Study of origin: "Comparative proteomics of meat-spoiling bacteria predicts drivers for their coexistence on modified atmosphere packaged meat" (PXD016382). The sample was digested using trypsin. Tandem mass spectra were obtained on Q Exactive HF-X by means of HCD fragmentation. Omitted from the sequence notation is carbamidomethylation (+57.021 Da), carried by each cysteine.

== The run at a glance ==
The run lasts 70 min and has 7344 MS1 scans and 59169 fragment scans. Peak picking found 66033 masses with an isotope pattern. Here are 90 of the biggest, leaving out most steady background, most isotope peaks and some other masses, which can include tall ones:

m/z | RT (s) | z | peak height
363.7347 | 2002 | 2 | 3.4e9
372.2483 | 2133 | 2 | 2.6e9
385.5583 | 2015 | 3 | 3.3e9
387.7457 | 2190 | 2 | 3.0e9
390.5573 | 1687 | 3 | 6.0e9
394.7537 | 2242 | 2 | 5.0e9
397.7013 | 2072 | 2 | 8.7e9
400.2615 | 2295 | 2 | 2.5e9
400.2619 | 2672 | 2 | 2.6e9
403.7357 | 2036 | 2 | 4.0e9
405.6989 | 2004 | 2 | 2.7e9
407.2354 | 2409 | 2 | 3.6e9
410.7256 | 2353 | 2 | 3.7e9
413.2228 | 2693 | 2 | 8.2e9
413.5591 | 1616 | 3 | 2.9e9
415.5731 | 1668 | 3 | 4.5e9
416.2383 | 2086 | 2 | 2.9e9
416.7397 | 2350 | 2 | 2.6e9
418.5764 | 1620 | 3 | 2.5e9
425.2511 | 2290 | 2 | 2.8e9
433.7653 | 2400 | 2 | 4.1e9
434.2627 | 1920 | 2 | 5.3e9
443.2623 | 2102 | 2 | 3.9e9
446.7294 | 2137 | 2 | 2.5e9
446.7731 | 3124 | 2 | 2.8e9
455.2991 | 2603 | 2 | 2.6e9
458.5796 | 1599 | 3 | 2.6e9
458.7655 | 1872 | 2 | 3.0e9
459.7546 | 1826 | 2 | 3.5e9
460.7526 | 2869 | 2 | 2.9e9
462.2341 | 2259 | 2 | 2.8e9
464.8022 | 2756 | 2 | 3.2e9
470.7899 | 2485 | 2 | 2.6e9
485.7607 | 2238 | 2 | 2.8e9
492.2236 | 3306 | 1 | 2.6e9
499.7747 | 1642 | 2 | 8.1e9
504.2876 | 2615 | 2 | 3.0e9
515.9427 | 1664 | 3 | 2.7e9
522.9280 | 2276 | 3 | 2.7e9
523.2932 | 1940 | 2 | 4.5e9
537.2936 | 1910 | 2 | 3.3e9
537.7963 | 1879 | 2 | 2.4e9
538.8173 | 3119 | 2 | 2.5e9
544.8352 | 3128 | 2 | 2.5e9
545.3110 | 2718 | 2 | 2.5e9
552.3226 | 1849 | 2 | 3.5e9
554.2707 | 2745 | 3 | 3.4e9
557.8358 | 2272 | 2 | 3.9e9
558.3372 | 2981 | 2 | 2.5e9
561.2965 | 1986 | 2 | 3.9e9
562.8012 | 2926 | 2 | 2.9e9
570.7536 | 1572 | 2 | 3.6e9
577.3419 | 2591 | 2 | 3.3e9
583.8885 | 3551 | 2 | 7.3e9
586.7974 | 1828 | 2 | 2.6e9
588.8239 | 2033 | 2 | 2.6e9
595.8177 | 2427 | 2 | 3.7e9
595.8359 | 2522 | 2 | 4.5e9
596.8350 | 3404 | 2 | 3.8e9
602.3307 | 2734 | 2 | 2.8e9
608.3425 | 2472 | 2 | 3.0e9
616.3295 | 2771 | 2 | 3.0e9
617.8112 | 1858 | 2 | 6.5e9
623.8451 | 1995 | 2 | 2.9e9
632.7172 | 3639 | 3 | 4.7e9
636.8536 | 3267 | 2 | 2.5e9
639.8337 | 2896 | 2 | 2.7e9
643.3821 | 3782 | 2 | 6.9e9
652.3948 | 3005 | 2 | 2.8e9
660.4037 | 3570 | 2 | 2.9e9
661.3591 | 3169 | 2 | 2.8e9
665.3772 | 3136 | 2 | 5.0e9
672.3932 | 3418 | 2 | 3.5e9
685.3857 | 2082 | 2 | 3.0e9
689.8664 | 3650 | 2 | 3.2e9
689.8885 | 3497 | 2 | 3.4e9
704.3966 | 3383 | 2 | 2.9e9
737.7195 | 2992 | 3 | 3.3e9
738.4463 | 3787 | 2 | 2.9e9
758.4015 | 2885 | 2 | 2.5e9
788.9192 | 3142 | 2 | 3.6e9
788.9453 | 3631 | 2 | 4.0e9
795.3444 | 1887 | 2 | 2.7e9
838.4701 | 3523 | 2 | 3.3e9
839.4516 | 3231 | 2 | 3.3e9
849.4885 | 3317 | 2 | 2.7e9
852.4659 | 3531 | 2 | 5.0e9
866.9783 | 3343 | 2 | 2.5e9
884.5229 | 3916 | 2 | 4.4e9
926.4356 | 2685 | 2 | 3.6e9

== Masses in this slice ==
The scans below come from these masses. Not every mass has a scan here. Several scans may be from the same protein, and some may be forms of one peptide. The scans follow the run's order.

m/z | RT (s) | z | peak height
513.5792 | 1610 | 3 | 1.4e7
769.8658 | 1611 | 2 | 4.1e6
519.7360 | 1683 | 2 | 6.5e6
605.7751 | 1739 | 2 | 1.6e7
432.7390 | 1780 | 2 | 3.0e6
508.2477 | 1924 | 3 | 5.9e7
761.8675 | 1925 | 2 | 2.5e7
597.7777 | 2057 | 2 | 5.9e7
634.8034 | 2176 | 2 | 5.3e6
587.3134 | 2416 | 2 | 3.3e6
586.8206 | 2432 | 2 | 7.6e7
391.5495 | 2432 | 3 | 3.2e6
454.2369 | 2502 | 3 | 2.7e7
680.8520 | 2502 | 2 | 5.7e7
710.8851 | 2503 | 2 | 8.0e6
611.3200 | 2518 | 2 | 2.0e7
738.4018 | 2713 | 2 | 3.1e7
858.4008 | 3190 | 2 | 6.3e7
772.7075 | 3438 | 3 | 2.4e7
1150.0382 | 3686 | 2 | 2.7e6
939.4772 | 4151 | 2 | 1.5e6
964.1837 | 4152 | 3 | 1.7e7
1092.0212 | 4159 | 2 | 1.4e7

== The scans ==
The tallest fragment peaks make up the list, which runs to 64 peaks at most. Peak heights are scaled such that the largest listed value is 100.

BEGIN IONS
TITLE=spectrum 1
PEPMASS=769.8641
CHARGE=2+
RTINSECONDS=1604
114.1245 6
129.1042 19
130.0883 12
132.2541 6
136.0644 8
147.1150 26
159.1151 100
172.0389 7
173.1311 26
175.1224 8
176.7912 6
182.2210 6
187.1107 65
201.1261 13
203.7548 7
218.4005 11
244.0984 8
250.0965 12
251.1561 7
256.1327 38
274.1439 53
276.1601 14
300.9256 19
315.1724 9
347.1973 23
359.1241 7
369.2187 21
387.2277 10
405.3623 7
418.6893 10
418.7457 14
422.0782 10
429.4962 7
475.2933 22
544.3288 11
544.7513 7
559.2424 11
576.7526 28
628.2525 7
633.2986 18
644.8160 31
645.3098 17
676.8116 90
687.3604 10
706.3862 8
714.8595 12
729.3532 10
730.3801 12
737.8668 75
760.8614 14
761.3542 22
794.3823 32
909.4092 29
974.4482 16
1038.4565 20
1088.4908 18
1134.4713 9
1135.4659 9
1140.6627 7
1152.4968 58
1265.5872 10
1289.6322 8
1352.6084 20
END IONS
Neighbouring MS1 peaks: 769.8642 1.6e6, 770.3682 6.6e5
Call: SVSLNEDGM[Oxidation]DKAEK - 0.99
From: Protein translocase subunit SecA (secA, A0A1D2LTI2)
Fragment assignments: 129.10: y1-H2O; 130.09: y1-NH3; 147.12: y1; 159.12: a2; 173.13: SL-CO internal; 187.11: b2; 201.13: SL internal; 244.10: NE internal; 256.13: b3-H2O; 274.14: b3; 276.16: y2; 315.17: SLN internal; 347.20: y3; 359.12: NED internal; 369.22: b4-H2O; 387.23: b4; 475.29: y4; 544.75: y10-CH4SO(2+); 576.75: y10(2+); 633.30: y11(2+); 644.82: y12-CH4SO(2+); 676.81: y12(2+); 730.38: y7-CH4SO; 737.87: parent-CH4SO(2+); 760.86: parent-H2O(2+); 761.35: parent-NH3(2+); 794.38: y7; 909.41: y8; 1038.46: y9; 1135.47: y10-NH3; 1152.50: y10; 1265.59: y11; 1352.61: y12

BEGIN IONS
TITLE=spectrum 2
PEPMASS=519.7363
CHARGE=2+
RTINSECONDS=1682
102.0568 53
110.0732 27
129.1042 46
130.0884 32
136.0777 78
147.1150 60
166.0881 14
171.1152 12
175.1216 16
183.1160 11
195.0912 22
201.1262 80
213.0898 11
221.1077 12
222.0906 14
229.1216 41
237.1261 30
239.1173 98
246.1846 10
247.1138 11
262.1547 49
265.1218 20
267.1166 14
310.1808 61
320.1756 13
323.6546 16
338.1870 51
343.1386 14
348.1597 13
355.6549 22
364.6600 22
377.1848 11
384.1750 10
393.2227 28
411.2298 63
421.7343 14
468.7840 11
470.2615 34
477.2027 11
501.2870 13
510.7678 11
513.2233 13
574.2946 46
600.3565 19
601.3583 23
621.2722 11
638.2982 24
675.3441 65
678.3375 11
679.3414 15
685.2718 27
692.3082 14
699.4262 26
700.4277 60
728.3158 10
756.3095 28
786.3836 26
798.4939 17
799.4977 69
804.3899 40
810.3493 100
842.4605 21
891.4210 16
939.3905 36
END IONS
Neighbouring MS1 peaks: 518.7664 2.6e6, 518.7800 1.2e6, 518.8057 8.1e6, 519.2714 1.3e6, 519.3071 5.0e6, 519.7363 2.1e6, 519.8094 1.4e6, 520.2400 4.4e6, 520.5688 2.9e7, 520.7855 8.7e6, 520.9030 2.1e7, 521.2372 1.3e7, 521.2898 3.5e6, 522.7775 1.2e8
Call: VEGN[Deamidated]NFDSR - 0.98
From: Protein translocase subunit SecA (secA, A0A1D2LTI2)
Fragment assignments: 102.06: imm E; 175.12: y1; 201.13: a2; 229.12: b2; 262.15: y2; 377.18: y3; 621.27: y5-NH3; 638.30: y5; 810.35: y7; 939.39: y8

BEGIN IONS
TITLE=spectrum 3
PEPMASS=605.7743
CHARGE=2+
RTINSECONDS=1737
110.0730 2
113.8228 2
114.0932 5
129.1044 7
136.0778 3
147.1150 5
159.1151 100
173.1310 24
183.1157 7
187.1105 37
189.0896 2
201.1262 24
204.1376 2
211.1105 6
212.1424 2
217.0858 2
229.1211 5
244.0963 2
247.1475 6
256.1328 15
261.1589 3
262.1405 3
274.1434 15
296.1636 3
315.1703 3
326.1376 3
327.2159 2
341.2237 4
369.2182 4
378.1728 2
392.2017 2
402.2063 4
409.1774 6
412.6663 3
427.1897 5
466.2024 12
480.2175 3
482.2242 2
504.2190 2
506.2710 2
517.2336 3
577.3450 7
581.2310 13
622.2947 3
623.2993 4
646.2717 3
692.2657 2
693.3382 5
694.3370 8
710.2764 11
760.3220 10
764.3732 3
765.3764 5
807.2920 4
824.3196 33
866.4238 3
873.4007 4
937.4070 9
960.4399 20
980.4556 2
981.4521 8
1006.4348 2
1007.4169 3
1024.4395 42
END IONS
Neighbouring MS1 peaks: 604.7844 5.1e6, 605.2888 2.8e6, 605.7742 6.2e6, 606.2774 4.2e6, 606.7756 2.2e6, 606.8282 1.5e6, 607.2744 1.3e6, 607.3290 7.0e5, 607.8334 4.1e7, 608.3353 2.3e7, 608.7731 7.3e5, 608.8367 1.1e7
Relative to scan 1, the neutral mass is about 328.18 Da lighter. Shared peaks include scan 1's b2, b3 and y1. Moved by the same mass, divided by the ion's charge: that scan's y7 to 466.20 (y4 here), y8 to 581.23 (y5 here), y9 to 710.28 (y6 here), y10 to 824.32 (y7 here), y10(2+) to 412.67 (y7(2+) here).
Call: SVSLNEDGM[Oxidation]DK - 0.99
From: Protein translocase subunit SecA (secA, A0A1D2LTI2)
Fragment assignments: 129.10: y1-H2O; 147.12: y1; 159.12: a2; 173.13: SL-CO internal; 183.12: SL-H2O internal; 187.11: b2; 201.13: SL internal; 244.10: NE internal; 256.13: b3-H2O; 262.14: y2; 274.14: b3; 315.17: SLN internal; 369.22: b4-H2O; 402.21: y4-CH4SO; 409.18: y3; 412.67: y7(2+); 466.20: y4; 517.23: y5-CH4SO; 581.23: y5; 692.27: y6-H2O; 710.28: y6; 760.32: y7-CH4SO; 807.29: y7-NH3; 824.32: y7; 873.40: y8-CH4SO; 937.41: y8; 960.44: y9-CH4SO; 1006.43: y9-H2O; 1007.42: y9-NH3; 1024.44: y9
Likely co-fragmented peptide: EVDTAATEMNK (2+, m/z 604.79): 229.12: b2; 261.16: y2; 392.20: y3; 622.29: y5; 693.34: y6; 764.37: y7; 980.46: y9

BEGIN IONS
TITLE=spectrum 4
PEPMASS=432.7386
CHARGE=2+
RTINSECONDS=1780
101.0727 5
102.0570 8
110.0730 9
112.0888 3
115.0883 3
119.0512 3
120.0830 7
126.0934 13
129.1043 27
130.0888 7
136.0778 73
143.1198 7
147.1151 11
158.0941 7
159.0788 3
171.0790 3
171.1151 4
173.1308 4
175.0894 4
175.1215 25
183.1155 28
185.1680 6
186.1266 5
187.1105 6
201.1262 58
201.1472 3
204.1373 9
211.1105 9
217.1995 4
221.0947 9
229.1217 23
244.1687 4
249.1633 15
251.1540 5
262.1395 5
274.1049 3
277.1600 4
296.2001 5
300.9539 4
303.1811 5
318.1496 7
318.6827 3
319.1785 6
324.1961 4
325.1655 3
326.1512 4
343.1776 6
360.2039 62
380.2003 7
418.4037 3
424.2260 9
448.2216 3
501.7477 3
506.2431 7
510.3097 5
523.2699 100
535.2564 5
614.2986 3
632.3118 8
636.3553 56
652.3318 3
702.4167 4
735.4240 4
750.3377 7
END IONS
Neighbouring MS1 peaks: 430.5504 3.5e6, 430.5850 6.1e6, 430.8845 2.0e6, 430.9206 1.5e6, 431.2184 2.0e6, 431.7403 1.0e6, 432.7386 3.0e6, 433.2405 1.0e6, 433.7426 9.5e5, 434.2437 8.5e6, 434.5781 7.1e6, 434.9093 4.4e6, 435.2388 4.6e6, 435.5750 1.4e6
Call: EVIYGQR - 0.99
From: Protein translocase subunit SecA (secA, A0A1D2LTI2)
Fragment assignments: 101.07: imm Q; 102.06: a1; 112.09: imm R-NH3; 136.08: imm Y; 158.09: y1-NH3; 175.12: y1; 201.13: a2; 211.11: b2-H2O; 221.09: YG internal; 229.12: b2; 249.16: IY-CO internal; 262.14: y4(2+); 277.16: IY internal; 303.18: y2; 318.68: y5(2+); 324.20: b3-H2O; 343.18: y3-NH3; 360.20: y3; 424.23: parent-NH3(2+); 506.24: y4-NH3; 523.27: y4; 636.36: y5; 735.42: y6

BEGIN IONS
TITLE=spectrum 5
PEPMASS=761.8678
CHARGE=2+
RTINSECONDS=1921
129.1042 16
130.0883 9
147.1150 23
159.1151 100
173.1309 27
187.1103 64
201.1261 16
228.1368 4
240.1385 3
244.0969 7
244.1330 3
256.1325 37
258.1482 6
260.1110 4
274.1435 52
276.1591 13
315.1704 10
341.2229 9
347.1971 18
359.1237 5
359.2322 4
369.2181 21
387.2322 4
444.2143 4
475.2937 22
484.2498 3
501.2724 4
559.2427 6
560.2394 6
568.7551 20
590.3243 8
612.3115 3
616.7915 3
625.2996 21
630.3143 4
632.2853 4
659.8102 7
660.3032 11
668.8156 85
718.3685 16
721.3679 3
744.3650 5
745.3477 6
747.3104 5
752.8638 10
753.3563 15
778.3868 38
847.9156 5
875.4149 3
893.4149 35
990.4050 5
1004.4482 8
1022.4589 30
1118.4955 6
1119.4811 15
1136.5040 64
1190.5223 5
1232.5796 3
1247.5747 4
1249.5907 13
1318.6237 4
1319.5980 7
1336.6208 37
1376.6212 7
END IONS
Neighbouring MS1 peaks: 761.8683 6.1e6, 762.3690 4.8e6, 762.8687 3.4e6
Relative to scan 1, the neutral mass is about 15.99 Da lighter. Shared peaks include scan 1's b2, b3, b4, y1, y2, y3 and y4. Moved by the same mass, divided by the ion's charge: that scan's y7 to 778.39, y8 to 893.41, y9 to 1022.46, y10 to 1136.50, y10(2+) to 568.76.
Call: SVSLNEDGMDKAEK - 0.99
From: Protein translocase subunit SecA (secA, A0A1D2LTI2)
Fragment assignments: 129.10: y1-H2O; 130.09: y1-NH3; 147.12: y1; 159.12: a2; 173.13: SL-CO internal; 187.11: b2; 201.13: SL internal; 228.14: LN internal; 244.10: NE internal; 244.13: DK internal; 256.13: b3-H2O; 258.15: y2-H2O; 274.14: b3; 276.16: y2; 315.17: SLN internal; 347.20: y3; 359.12: NED internal; 359.23: a4; 369.22: b4-H2O; 387.23: b4; 444.21: SLNE internal; 475.29: y4; 484.25: b5-NH3; 501.27: b5; 560.24: y10-NH3(2+); 568.76: y10(2+); 590.32: y5; 612.31: b6-H2O; 616.79: y11-NH3(2+); 625.30: y11(2+); 630.31: b6; 659.81: y12-H2O(2+); 660.30: y12-NH3(2+); 668.82: y12(2+); 721.37: y6; 745.35: b7; 752.86: parent-H2O(2+); 753.36: parent-NH3(2+); 778.39: y7; 893.41: y8; 1004.45: y9-H2O; 1022.46: y9; 1118.50: y10-H2O; 1119.48: y10-NH3; 1136.50: y10; 1247.57: b12; 1249.59: y11; 1318.62: y12-H2O; 1319.60: y12-NH3; 1336.62: y12; 1376.62: b13

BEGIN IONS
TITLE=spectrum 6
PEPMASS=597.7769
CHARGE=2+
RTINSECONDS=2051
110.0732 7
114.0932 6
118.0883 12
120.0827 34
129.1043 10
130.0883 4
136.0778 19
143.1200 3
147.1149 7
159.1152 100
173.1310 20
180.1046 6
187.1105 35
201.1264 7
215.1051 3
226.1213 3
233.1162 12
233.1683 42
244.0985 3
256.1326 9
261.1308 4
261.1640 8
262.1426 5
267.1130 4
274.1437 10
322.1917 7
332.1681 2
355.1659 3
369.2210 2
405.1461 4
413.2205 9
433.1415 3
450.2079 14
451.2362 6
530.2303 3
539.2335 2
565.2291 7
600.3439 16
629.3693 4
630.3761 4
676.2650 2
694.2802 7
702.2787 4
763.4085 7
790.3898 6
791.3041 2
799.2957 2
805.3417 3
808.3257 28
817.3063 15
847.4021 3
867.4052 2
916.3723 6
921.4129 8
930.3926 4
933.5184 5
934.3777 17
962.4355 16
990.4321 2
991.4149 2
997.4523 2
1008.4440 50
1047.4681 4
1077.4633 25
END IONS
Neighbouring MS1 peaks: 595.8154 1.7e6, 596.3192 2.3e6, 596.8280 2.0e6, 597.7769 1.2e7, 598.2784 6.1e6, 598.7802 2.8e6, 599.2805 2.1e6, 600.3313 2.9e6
Compared with scan 3, the neutral mass is about 15.99 Da lighter. Shared peaks include scan 3's b2, b3, y1 and y2. Moved by the same mass: that scan's y4 to 450.21, y6 to 694.28, y7 to 808.33, y8 to 921.41, y9 to 1008.44.
Call: SVSLNEDGMDK - 0.99
From: Protein translocase subunit SecA (secA, A0A1D2LTI2)
Fragment assignments: 129.10: y1-H2O; 130.09: y1-NH3; 147.11: y1; 159.12: a2; 173.13: SL-CO internal; 187.11: b2; 201.13: SL internal; 244.10: NE internal; 256.13: b3-H2O; 262.14: y2; 274.14: b3; 369.22: b4-H2O; 433.14: EDGM internal; 450.21: y4; 676.27: y6-H2O; 694.28: y6; 791.30: y7-NH3; 808.33: y7; 921.41: y8; 990.43: y9-H2O; 991.41: y9-NH3; 1008.44: y9

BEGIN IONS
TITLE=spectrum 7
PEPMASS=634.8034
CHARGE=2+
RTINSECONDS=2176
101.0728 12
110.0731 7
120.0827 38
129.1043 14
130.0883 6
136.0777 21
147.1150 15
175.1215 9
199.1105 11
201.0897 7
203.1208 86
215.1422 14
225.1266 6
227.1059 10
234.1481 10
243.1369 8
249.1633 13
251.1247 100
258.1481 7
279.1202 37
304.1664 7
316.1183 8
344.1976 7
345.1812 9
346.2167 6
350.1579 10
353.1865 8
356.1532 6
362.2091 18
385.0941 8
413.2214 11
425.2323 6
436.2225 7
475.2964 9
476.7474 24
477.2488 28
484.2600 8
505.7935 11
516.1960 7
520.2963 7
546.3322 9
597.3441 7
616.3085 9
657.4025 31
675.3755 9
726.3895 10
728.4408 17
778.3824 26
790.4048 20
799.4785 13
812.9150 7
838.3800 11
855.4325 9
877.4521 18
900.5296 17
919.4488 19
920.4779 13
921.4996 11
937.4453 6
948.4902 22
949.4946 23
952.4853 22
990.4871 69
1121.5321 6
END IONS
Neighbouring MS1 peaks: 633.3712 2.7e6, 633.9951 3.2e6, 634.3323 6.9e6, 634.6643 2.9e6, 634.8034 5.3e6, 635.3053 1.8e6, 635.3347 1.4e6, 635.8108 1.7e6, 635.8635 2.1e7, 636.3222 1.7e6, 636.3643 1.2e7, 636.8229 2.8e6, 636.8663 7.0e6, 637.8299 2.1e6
Call: FMAEDEAIQSK - 0.99
From: Protein translocase subunit SecA (secA, A0A1D2LTI2)
Fragment assignments: 101.07: imm Q; 120.08: imm F; 129.10: y1-H2O; 130.09: y1-NH3; 147.12: y1; 234.15: y2; 251.12: a2; 279.12: b2; 316.12: AED internal; 344.20: y3-H2O; 345.18: y3-NH3; 350.16: b3; 362.21: y3; 475.30: y4; 546.33: y5; 675.38: y6; 790.40: y7; 919.45: y8; 990.49: y9; 1121.53: y10
Likely co-fragmented peptide: YITRDEVAPEELAHEK (3+, m/z 634.00): 413.22: y3; 484.26: y4; 597.34: y5; 726.39: y6; 778.38: b6; 855.43: y7; 877.45: b7; 948.49: b8; 952.49: y8

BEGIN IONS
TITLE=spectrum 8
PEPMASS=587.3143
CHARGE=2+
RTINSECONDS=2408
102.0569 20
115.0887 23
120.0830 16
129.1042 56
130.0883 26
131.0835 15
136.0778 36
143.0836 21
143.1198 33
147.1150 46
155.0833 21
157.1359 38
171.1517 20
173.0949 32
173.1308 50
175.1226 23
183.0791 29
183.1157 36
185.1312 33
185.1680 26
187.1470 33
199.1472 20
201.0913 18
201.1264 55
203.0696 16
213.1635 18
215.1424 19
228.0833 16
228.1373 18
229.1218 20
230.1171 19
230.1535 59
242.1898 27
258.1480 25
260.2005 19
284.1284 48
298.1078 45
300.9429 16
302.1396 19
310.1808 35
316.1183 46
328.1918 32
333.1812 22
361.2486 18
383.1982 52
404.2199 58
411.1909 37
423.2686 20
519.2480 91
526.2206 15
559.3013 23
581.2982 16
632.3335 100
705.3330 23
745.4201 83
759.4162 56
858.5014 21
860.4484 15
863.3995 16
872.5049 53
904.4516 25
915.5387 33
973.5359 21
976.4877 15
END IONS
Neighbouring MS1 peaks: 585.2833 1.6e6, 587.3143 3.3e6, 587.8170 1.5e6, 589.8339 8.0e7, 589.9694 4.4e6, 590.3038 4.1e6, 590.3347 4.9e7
Call: EADIIIN[Deamidated]AGEK - 0.99
From: Protein translocase subunit SecA (secA, A0A1D2LTI2)
Fragment assignments: 102.06: a1; 129.10: y1-H2O; 130.09: y1-NH3; 147.12: y1; 173.09: a2; 183.08: b2-H2O; 201.09: b2; 258.15: y2-H2O; 298.11: b3-H2O; 316.12: b3; 333.18: y3; 404.22: y4; 411.19: b4-H2O; 519.25: y5; 632.33: y6; 745.42: y7; 858.50: y8; 973.54: y9

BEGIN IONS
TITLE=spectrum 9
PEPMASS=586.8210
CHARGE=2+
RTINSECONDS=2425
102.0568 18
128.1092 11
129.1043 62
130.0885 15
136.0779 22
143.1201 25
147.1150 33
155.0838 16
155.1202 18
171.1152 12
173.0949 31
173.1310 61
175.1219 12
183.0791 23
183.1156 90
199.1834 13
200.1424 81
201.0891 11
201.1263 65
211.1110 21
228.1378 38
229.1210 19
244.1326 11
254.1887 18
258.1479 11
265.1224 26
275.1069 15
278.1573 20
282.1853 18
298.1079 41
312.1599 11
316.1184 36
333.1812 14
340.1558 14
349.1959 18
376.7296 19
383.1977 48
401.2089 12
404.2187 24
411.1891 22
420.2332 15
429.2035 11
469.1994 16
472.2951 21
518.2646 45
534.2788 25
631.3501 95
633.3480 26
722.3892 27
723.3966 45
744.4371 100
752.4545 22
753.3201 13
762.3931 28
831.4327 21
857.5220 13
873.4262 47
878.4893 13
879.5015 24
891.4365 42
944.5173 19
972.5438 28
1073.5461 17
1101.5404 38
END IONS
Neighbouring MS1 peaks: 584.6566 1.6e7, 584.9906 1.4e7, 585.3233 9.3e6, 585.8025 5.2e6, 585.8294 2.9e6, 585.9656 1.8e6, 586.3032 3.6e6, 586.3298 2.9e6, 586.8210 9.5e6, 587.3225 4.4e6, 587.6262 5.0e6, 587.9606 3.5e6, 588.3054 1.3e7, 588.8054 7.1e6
Against scan 8, this peptide measures about 0.99 Da lighter. Recurring here: scan 8's b2, b3, y1, y3 and y4. Moved by the same mass: that scan's y5 to 518.26, y6 to 631.35, y7 to 744.44, y8 to 857.52, y9 to 972.54.
Call: EADIIINAGEK - 0.99
From: Protein translocase subunit SecA (secA, A0A1D2LTI2)
Fragment assignments: 102.06: a1; 129.10: y1-H2O; 130.09: y1-NH3; 147.12: y1; 173.09: a2; 183.08: b2-H2O; 201.09: b2; 258.15: y2-H2O; 298.11: b3-H2O; 316.12: b3; 333.18: y3; 401.21: a4; 404.22: y4; 411.19: b4-H2O; 429.20: b4; 518.26: y5; 631.35: y6; 744.44: y7; 857.52: y8; 972.54: y9

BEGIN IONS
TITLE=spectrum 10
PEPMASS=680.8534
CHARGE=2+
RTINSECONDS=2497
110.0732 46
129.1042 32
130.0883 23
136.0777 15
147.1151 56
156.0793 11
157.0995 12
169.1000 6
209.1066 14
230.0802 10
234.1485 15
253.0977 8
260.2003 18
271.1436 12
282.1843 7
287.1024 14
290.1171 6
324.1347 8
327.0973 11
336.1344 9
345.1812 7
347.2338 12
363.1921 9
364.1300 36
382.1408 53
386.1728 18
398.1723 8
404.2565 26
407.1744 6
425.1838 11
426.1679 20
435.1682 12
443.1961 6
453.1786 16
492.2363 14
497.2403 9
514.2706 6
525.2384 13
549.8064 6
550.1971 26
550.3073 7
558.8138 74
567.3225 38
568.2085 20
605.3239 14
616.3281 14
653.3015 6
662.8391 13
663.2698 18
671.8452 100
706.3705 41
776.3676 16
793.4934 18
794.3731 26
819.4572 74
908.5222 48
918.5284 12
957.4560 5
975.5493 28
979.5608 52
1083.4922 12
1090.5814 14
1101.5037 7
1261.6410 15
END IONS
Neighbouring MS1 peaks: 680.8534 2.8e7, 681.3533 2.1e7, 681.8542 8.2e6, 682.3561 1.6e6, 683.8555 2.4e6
Call: EDHADLIYGSIK - 0.99
From: Protein translocase subunit SecA (secA, A0A1D2LTI2)
Fragment assignments: 110.07: imm H; 129.10: y1-H2O; 130.09: y1-NH3; 136.08: imm Y; 147.12: y1; 209.11: HA internal; 253.10: DH internal; 260.20: y2; 324.13: DHA internal; 347.23: y3; 364.13: b3-H2O; 382.14: b3; 404.26: y4; 425.18: a4; 435.17: b4-H2O; 453.18: b4; 549.81: y10-H2O(2+); 550.20: b5-H2O; 550.31: y10-H2O(2+) isotope; 558.81: y10(2+); 567.32: y5; 568.21: b5; 616.33: y11(2+); 671.85: parent-H2O(2+); 776.37: b7-H2O; 793.49: y7; 794.37: b7; 908.52: y8; 979.56: y9; 1083.49: b10-H2O; 1101.50: b10

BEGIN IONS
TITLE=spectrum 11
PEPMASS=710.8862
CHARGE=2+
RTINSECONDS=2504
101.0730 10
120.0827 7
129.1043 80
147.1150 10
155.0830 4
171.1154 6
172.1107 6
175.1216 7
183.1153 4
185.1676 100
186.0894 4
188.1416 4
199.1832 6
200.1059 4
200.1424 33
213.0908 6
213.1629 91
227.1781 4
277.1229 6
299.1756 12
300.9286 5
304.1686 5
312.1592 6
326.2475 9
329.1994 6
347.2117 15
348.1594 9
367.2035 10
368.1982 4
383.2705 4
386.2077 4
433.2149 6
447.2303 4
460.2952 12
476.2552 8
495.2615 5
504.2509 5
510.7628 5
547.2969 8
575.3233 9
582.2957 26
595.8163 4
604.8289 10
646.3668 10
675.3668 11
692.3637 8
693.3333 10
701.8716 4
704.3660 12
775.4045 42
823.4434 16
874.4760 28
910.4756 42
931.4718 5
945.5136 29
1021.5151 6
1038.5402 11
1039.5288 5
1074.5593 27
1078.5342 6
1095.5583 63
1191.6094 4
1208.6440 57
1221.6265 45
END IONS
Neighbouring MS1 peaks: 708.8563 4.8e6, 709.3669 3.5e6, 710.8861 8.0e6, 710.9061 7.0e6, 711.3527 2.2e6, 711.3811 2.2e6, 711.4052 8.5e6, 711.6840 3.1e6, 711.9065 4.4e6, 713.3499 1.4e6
Call: AKFEAVAEDIATR - 0.99
From: Protein translocase subunit SecA (secA, A0A1D2LTI2)
Fragment assignments: 120.08: imm F; 175.12: y1; 183.12: b2-NH3; 200.14: b2; 329.20: b3-H2O; 347.21: b3; 348.16: FEA internal; 447.23: FEAV internal; 460.30: y4; 476.26: b4; 547.30: b5; 575.32: y5; 646.37: b6; 675.37: y12(2+); 701.87: parent-H2O(2+); 704.37: y6; 775.40: y7; 874.48: y8; 945.51: y9; 1074.56: b10; 1221.63: y11
Likely co-fragmented peptide: VILGQSLQSQGYK (2+, m/z 710.91): 147.12: y1; 213.16: b2; 326.25: b3; 367.20: y3; 383.27: b4; 495.26: y4; 582.30: y5; 823.44: y7; 910.48: y8; 1038.54: y9; 1095.56: y10; 1208.64: y11

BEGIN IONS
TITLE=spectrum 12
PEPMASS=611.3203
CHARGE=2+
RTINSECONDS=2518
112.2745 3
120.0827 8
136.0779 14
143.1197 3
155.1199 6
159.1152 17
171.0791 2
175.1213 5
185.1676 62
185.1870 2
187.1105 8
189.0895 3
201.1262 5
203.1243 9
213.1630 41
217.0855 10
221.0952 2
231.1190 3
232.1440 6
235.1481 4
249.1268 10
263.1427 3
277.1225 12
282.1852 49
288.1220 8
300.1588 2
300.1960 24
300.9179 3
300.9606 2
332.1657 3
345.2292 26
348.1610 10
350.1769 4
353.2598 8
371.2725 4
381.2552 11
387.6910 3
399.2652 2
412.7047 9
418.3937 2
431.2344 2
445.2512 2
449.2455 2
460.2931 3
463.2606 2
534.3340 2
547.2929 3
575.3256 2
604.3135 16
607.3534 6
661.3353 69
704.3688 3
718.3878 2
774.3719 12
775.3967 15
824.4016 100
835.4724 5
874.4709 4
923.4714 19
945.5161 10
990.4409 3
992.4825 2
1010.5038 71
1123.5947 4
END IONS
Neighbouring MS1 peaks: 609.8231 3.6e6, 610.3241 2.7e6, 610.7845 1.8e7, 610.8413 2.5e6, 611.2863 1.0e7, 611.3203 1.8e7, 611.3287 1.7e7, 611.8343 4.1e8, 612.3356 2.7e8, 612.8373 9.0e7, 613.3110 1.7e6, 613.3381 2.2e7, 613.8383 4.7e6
Relative to scan 11, the neutral mass is about 199.13 Da lighter. Shared peaks include scan 11's y1, y4, y5, y6, y7, y8 and y9. Shifted by that mass: scan 11's b4 to 277.12 (b2 here), b5 to 348.16 (b3 here).
Call: FEAVAEDIATR - 0.90
From: Protein translocase subunit SecA (secA, A0A1D2LTI2)
Fragment assignments: 120.08: imm F; 175.12: y1; 249.13: a2; 277.12: b2; 348.16: b3; 460.29: y4; 575.33: y5; 704.37: y6; 775.40: y7; 874.47: y8; 945.52: y9
Likely co-fragmented peptide: VLSVYGGSDIGR (2+, m/z 611.83): 213.16: b2; 232.14: y2; 300.20: b3; 345.23: y3; 399.27: b4; 547.29: y5; 604.31: y6; 661.34: y7; 824.40: y8; 923.47: y9; 1010.50: y10; 1123.59: y11

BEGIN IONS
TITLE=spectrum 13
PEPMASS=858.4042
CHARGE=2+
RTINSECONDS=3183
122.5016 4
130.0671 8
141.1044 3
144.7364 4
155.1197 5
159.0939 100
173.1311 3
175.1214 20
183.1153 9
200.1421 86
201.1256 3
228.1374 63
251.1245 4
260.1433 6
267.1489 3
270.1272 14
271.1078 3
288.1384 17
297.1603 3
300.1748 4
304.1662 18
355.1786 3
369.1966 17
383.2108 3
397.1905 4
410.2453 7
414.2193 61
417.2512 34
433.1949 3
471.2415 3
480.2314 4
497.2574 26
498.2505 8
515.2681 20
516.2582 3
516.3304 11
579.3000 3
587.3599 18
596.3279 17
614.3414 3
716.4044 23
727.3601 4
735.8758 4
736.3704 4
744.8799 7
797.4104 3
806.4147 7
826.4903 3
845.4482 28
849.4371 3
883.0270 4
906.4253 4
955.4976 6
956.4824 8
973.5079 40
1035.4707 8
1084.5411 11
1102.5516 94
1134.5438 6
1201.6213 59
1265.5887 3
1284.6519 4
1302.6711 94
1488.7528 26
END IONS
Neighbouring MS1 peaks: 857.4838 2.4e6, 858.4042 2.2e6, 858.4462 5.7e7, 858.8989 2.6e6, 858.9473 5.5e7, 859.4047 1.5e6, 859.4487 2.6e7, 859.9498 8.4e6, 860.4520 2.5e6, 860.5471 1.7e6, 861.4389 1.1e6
Call: MFTAMVESVDDDVTR - 0.90
From: Protein translocase subunit SecA (secA, A0A1D2LTI2)
Fragment assignments: 175.12: y1; 251.12: a2; 433.19: b4-H2O; 906.43: y8; 1035.47: y9; 1134.54: y10; 1265.59: y11
Likely co-fragmented peptide: NLWTVEQEEAVIER (2+, m/z 858.45): 228.14: b2; 304.17: y2; 414.22: b3; 417.25: y3; 515.27: b4; 587.36: y5; 614.34: b5; 716.40: y6; 845.45: y7; 973.51: y8; 1102.55: y9; 1201.62: y10; 1302.67: y11; 1488.75: y12

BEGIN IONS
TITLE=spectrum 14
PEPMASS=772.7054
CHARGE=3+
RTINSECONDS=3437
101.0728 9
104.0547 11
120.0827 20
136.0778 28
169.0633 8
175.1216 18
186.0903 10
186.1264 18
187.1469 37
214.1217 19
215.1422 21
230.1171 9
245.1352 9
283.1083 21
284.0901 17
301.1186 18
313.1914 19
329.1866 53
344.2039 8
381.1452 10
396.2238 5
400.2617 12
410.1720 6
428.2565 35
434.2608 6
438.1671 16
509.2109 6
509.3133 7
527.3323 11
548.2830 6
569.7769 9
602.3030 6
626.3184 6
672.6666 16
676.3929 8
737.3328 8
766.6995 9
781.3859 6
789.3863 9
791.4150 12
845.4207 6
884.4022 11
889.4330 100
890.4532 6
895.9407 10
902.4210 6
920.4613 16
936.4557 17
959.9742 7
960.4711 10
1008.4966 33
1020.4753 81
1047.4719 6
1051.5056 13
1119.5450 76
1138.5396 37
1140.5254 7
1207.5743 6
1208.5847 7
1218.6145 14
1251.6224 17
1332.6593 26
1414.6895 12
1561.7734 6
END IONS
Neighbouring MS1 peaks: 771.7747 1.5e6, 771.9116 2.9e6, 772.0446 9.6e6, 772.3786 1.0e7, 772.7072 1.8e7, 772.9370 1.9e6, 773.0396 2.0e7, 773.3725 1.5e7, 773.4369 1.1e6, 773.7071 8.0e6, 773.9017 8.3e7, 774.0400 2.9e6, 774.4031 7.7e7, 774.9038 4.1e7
Call: QGDPGATQFYLSMEDELMKR - 0.99
From: Protein translocase subunit SecA (secA, A0A1D2LTI2)
Fragment assignments: 101.07: a1; 104.05: imm M; 120.08: imm F; 136.08: imm Y; 169.06: b2-NH3; 175.12: y1; 186.09: b2; 230.12: GAT internal; 283.11: b3-H2O; 284.09: b3-NH3; 301.12: b3; 381.15: b4-NH3; 434.26: y3; 438.17: b5-NH3; 509.21: b6-NH3; 569.78: y9(2+); 602.30: PGATQF internal; 626.32: y10(2+); 672.67: y17(3+); 676.39: y5; 737.33: b8-H2O; 766.70: parent-H2O(3+); 781.39: y12(2+); 791.42: y6; 845.42: y13(2+); 884.40: b9-H2O; 895.94: y14(2+); 902.42: b9; 920.46: y7; 959.97: y16(2+); 960.47: y16(2+) isotope; 1008.50: y17(2+); 1047.47: b10-H2O; 1051.51: y8; 1138.54: y9; 1251.62: y10; 1414.69: y11; 1561.77: y12

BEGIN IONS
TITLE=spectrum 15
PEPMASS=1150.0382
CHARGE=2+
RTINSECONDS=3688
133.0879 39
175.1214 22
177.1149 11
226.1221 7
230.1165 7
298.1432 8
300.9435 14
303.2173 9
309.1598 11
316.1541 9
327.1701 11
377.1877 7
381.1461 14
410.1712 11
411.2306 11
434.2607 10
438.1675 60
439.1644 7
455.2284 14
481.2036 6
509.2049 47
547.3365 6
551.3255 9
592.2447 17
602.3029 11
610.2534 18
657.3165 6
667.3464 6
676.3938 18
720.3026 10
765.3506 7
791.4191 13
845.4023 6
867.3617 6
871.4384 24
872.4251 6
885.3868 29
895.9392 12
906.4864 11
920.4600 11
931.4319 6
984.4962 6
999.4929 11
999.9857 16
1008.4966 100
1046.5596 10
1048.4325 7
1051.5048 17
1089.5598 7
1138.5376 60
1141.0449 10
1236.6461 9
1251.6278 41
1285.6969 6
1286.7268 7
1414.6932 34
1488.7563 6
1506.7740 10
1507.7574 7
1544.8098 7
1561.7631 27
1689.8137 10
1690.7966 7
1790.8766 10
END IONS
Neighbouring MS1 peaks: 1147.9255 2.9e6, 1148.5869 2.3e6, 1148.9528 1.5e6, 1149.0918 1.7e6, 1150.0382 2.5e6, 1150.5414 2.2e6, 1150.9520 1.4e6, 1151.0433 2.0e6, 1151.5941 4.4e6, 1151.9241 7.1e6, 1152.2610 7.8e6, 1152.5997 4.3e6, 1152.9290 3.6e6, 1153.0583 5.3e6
Against scan 14, this peptide measures about 17.03 Da lighter. The peaks in common include scan 14's y8, y9, y10, y11, y12, y13(2+), y14(2+) and y17(2+). Shifted by that mass: scan 14's b9 to 885.39.
Call: [Gln->pyro-Glu]-QGDPGATQFYLSMEDELMKR - 0.99
From: Protein translocase subunit SecA (secA, A0A1D2LTI2)
Fragment assignments: 175.12: y1; 226.12: PGA internal; 230.12: TQ internal; 303.22: y2; 327.17: PGAT internal; 377.19: TQF internal; 381.15: b4; 410.17: a5; 434.26: y3; 438.17: b5; 455.23: PGATQ internal; 509.20: b6; 592.24: b7-H2O; 602.30: PGATQF internal; 610.25: b7; 676.39: y5; 720.30: b8-H2O; 791.42: y6; 845.40: y13(2+); 867.36: b9-H2O; 885.39: b9; 895.94: y14(2+); 920.46: y7; 999.49: y17-H2O(2+); 999.99: y17-NH3(2+); 1008.50: y17(2+); 1051.50: y8; 1138.54: y9; 1141.04: parent-H2O(2+); 1251.63: y10; 1414.69: y11; 1561.76: y12; 1689.81: y13; 1790.88: y14

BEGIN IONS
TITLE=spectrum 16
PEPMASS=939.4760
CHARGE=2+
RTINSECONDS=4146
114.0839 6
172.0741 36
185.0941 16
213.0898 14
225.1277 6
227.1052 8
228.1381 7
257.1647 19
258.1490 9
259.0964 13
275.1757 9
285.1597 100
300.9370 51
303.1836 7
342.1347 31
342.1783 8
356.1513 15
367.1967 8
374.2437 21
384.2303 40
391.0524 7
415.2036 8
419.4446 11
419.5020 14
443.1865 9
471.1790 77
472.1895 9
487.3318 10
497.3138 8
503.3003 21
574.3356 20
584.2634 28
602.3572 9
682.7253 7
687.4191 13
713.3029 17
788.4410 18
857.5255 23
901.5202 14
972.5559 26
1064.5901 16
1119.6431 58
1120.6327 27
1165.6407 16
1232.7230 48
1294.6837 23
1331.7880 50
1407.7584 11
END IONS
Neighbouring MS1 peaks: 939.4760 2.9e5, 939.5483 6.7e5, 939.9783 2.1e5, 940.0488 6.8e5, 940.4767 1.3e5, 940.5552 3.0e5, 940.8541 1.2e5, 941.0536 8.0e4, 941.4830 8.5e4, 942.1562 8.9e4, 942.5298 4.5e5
Call: DPEEIETYIWDIVQK - 0.99
From: Protein translocase subunit SecA (secA, A0A1D2LTI2)
Fragment assignments: 185.09: a2; 213.09: b2; 257.16: y2-H2O; 258.15: y2-NH3; 275.18: y2; 342.13: b3; 356.15: PEE internal; 374.24: y3; 415.20: IWD internal; 471.18: b4; 487.33: y4; 584.26: b5; 602.36: y5; 713.30: b6; 788.44: y6; 901.52: y7; 1064.59: y8; 1165.64: y9; 1294.68: y10; 1407.76: y11

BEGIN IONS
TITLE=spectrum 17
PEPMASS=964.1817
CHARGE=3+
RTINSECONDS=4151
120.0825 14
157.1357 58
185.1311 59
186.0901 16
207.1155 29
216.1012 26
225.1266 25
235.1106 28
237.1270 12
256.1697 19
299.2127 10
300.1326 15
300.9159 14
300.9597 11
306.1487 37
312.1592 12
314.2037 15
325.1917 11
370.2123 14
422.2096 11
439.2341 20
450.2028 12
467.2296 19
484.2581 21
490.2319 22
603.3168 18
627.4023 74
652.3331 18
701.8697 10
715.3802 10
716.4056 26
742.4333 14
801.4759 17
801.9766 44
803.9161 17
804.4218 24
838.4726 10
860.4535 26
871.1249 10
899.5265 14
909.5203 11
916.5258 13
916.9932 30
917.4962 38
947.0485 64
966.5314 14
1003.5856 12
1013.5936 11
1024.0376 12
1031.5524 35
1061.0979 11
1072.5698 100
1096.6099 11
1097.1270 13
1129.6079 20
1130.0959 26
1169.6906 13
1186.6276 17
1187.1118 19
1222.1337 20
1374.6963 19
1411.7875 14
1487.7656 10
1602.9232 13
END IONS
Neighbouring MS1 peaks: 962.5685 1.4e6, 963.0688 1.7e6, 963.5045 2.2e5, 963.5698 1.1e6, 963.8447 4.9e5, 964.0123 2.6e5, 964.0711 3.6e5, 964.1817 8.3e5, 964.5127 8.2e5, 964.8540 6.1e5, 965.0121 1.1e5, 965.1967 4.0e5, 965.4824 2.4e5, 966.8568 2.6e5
Call: EQM[Oxidation]VQRPLSFAVIDEVDSILIDEAR with an M+1 precursor - 0.90
From: Protein translocase subunit SecA (secA, A0A1D2LTI2)
Fragment assignments: 120.08: imm F; 490.23: y4; 603.32: y5; 652.33: b11(2+); 701.87: b12(2+); 716.41: y6; 916.53: y8; 1031.55: y9; 1129.61: y20(2+); 1374.70: y12; 1487.77: y13

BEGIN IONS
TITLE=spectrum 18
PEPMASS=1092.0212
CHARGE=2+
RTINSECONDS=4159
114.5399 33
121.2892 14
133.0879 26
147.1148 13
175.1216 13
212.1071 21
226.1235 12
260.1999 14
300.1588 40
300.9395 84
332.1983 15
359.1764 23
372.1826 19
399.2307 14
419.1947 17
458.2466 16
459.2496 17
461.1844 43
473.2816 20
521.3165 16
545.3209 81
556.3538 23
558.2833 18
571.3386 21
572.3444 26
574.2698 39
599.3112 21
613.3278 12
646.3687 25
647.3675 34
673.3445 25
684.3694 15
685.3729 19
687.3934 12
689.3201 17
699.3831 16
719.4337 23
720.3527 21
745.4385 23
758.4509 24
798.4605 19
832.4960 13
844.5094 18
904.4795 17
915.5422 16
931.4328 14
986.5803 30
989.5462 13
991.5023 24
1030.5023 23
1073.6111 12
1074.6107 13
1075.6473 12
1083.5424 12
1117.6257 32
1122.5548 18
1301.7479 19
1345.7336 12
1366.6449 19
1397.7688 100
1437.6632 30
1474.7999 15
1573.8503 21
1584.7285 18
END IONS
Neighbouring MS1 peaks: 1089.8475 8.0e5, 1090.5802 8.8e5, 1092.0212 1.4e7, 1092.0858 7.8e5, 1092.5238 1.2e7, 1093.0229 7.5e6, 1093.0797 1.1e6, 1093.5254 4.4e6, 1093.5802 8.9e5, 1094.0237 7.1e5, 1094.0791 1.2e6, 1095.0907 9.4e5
Call: ADLVEAFADEMSALSDEELK - 0.99
From: Protein translocase subunit SecA (secA, A0A1D2LTI2)
Fragment assignments: 147.11: y1; 260.20: y2; 300.16: b3; 399.23: b4; 599.31: b6; 720.35: y6; 904.48: y8; 991.50: y9; 1122.55: y10; 1437.66: y13; 1584.73: y14

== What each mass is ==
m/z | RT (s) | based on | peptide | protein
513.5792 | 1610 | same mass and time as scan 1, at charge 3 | SVSLNEDGM[Oxidation]DKAEK | secA
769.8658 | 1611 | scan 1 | SVSLNEDGM[Oxidation]DKAEK | secA
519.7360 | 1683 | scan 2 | VEGN[Deamidated]NFDSR | secA
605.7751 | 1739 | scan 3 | SVSLNEDGM[Oxidation]DK | secA
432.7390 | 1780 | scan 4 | EVIYGQR | secA
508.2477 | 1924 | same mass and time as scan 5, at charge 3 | SVSLNEDGMDKAEK | secA
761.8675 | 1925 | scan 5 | SVSLNEDGMDKAEK | secA
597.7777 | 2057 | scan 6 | SVSLNEDGMDK | secA
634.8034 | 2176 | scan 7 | FMAEDEAIQSK | secA
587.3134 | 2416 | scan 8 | EADIIIN[Deamidated]AGEK | secA
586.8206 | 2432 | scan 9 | EADIIINAGEK | secA
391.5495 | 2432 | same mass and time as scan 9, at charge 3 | EADIIINAGEK | secA
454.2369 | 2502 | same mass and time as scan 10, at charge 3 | EDHADLIYGSIK | secA
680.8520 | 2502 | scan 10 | EDHADLIYGSIK | secA
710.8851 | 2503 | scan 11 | AKFEAVAEDIATR | secA
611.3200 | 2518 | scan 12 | FEAVAEDIATR | secA
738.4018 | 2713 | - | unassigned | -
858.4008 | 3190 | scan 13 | MFTAMVESVDDDVTR | secA
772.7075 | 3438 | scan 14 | QGDPGATQFYLSMEDELMKR | secA
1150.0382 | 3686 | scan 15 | [Gln->pyro-Glu]-QGDPGATQFYLSMEDELMKR | secA
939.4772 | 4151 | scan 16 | DPEEIETYIWDIVQK | secA
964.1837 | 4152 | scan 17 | EQM[Oxidation]VQRPLSFAVIDEVDSILIDEAR with an M+1 precursor | secA
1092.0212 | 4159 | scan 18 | ADLVEAFADEMSALSDEELK | secA

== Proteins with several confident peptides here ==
- Scans 1, 2, 3, 4, 5, 6, 7, 8, 9, 10, 11, 12, 13, 14, 15, 16, 17 and 18: 14 peptides of Protein translocase subunit SecA (secA, A0A1D2LTI2). These scans cover residues 23-42, 194-218, 257-270, 400-424, 466-476, 528-547, 560-570, 583-591, 606-612, 678-692 and 757-771 of its 836 residues.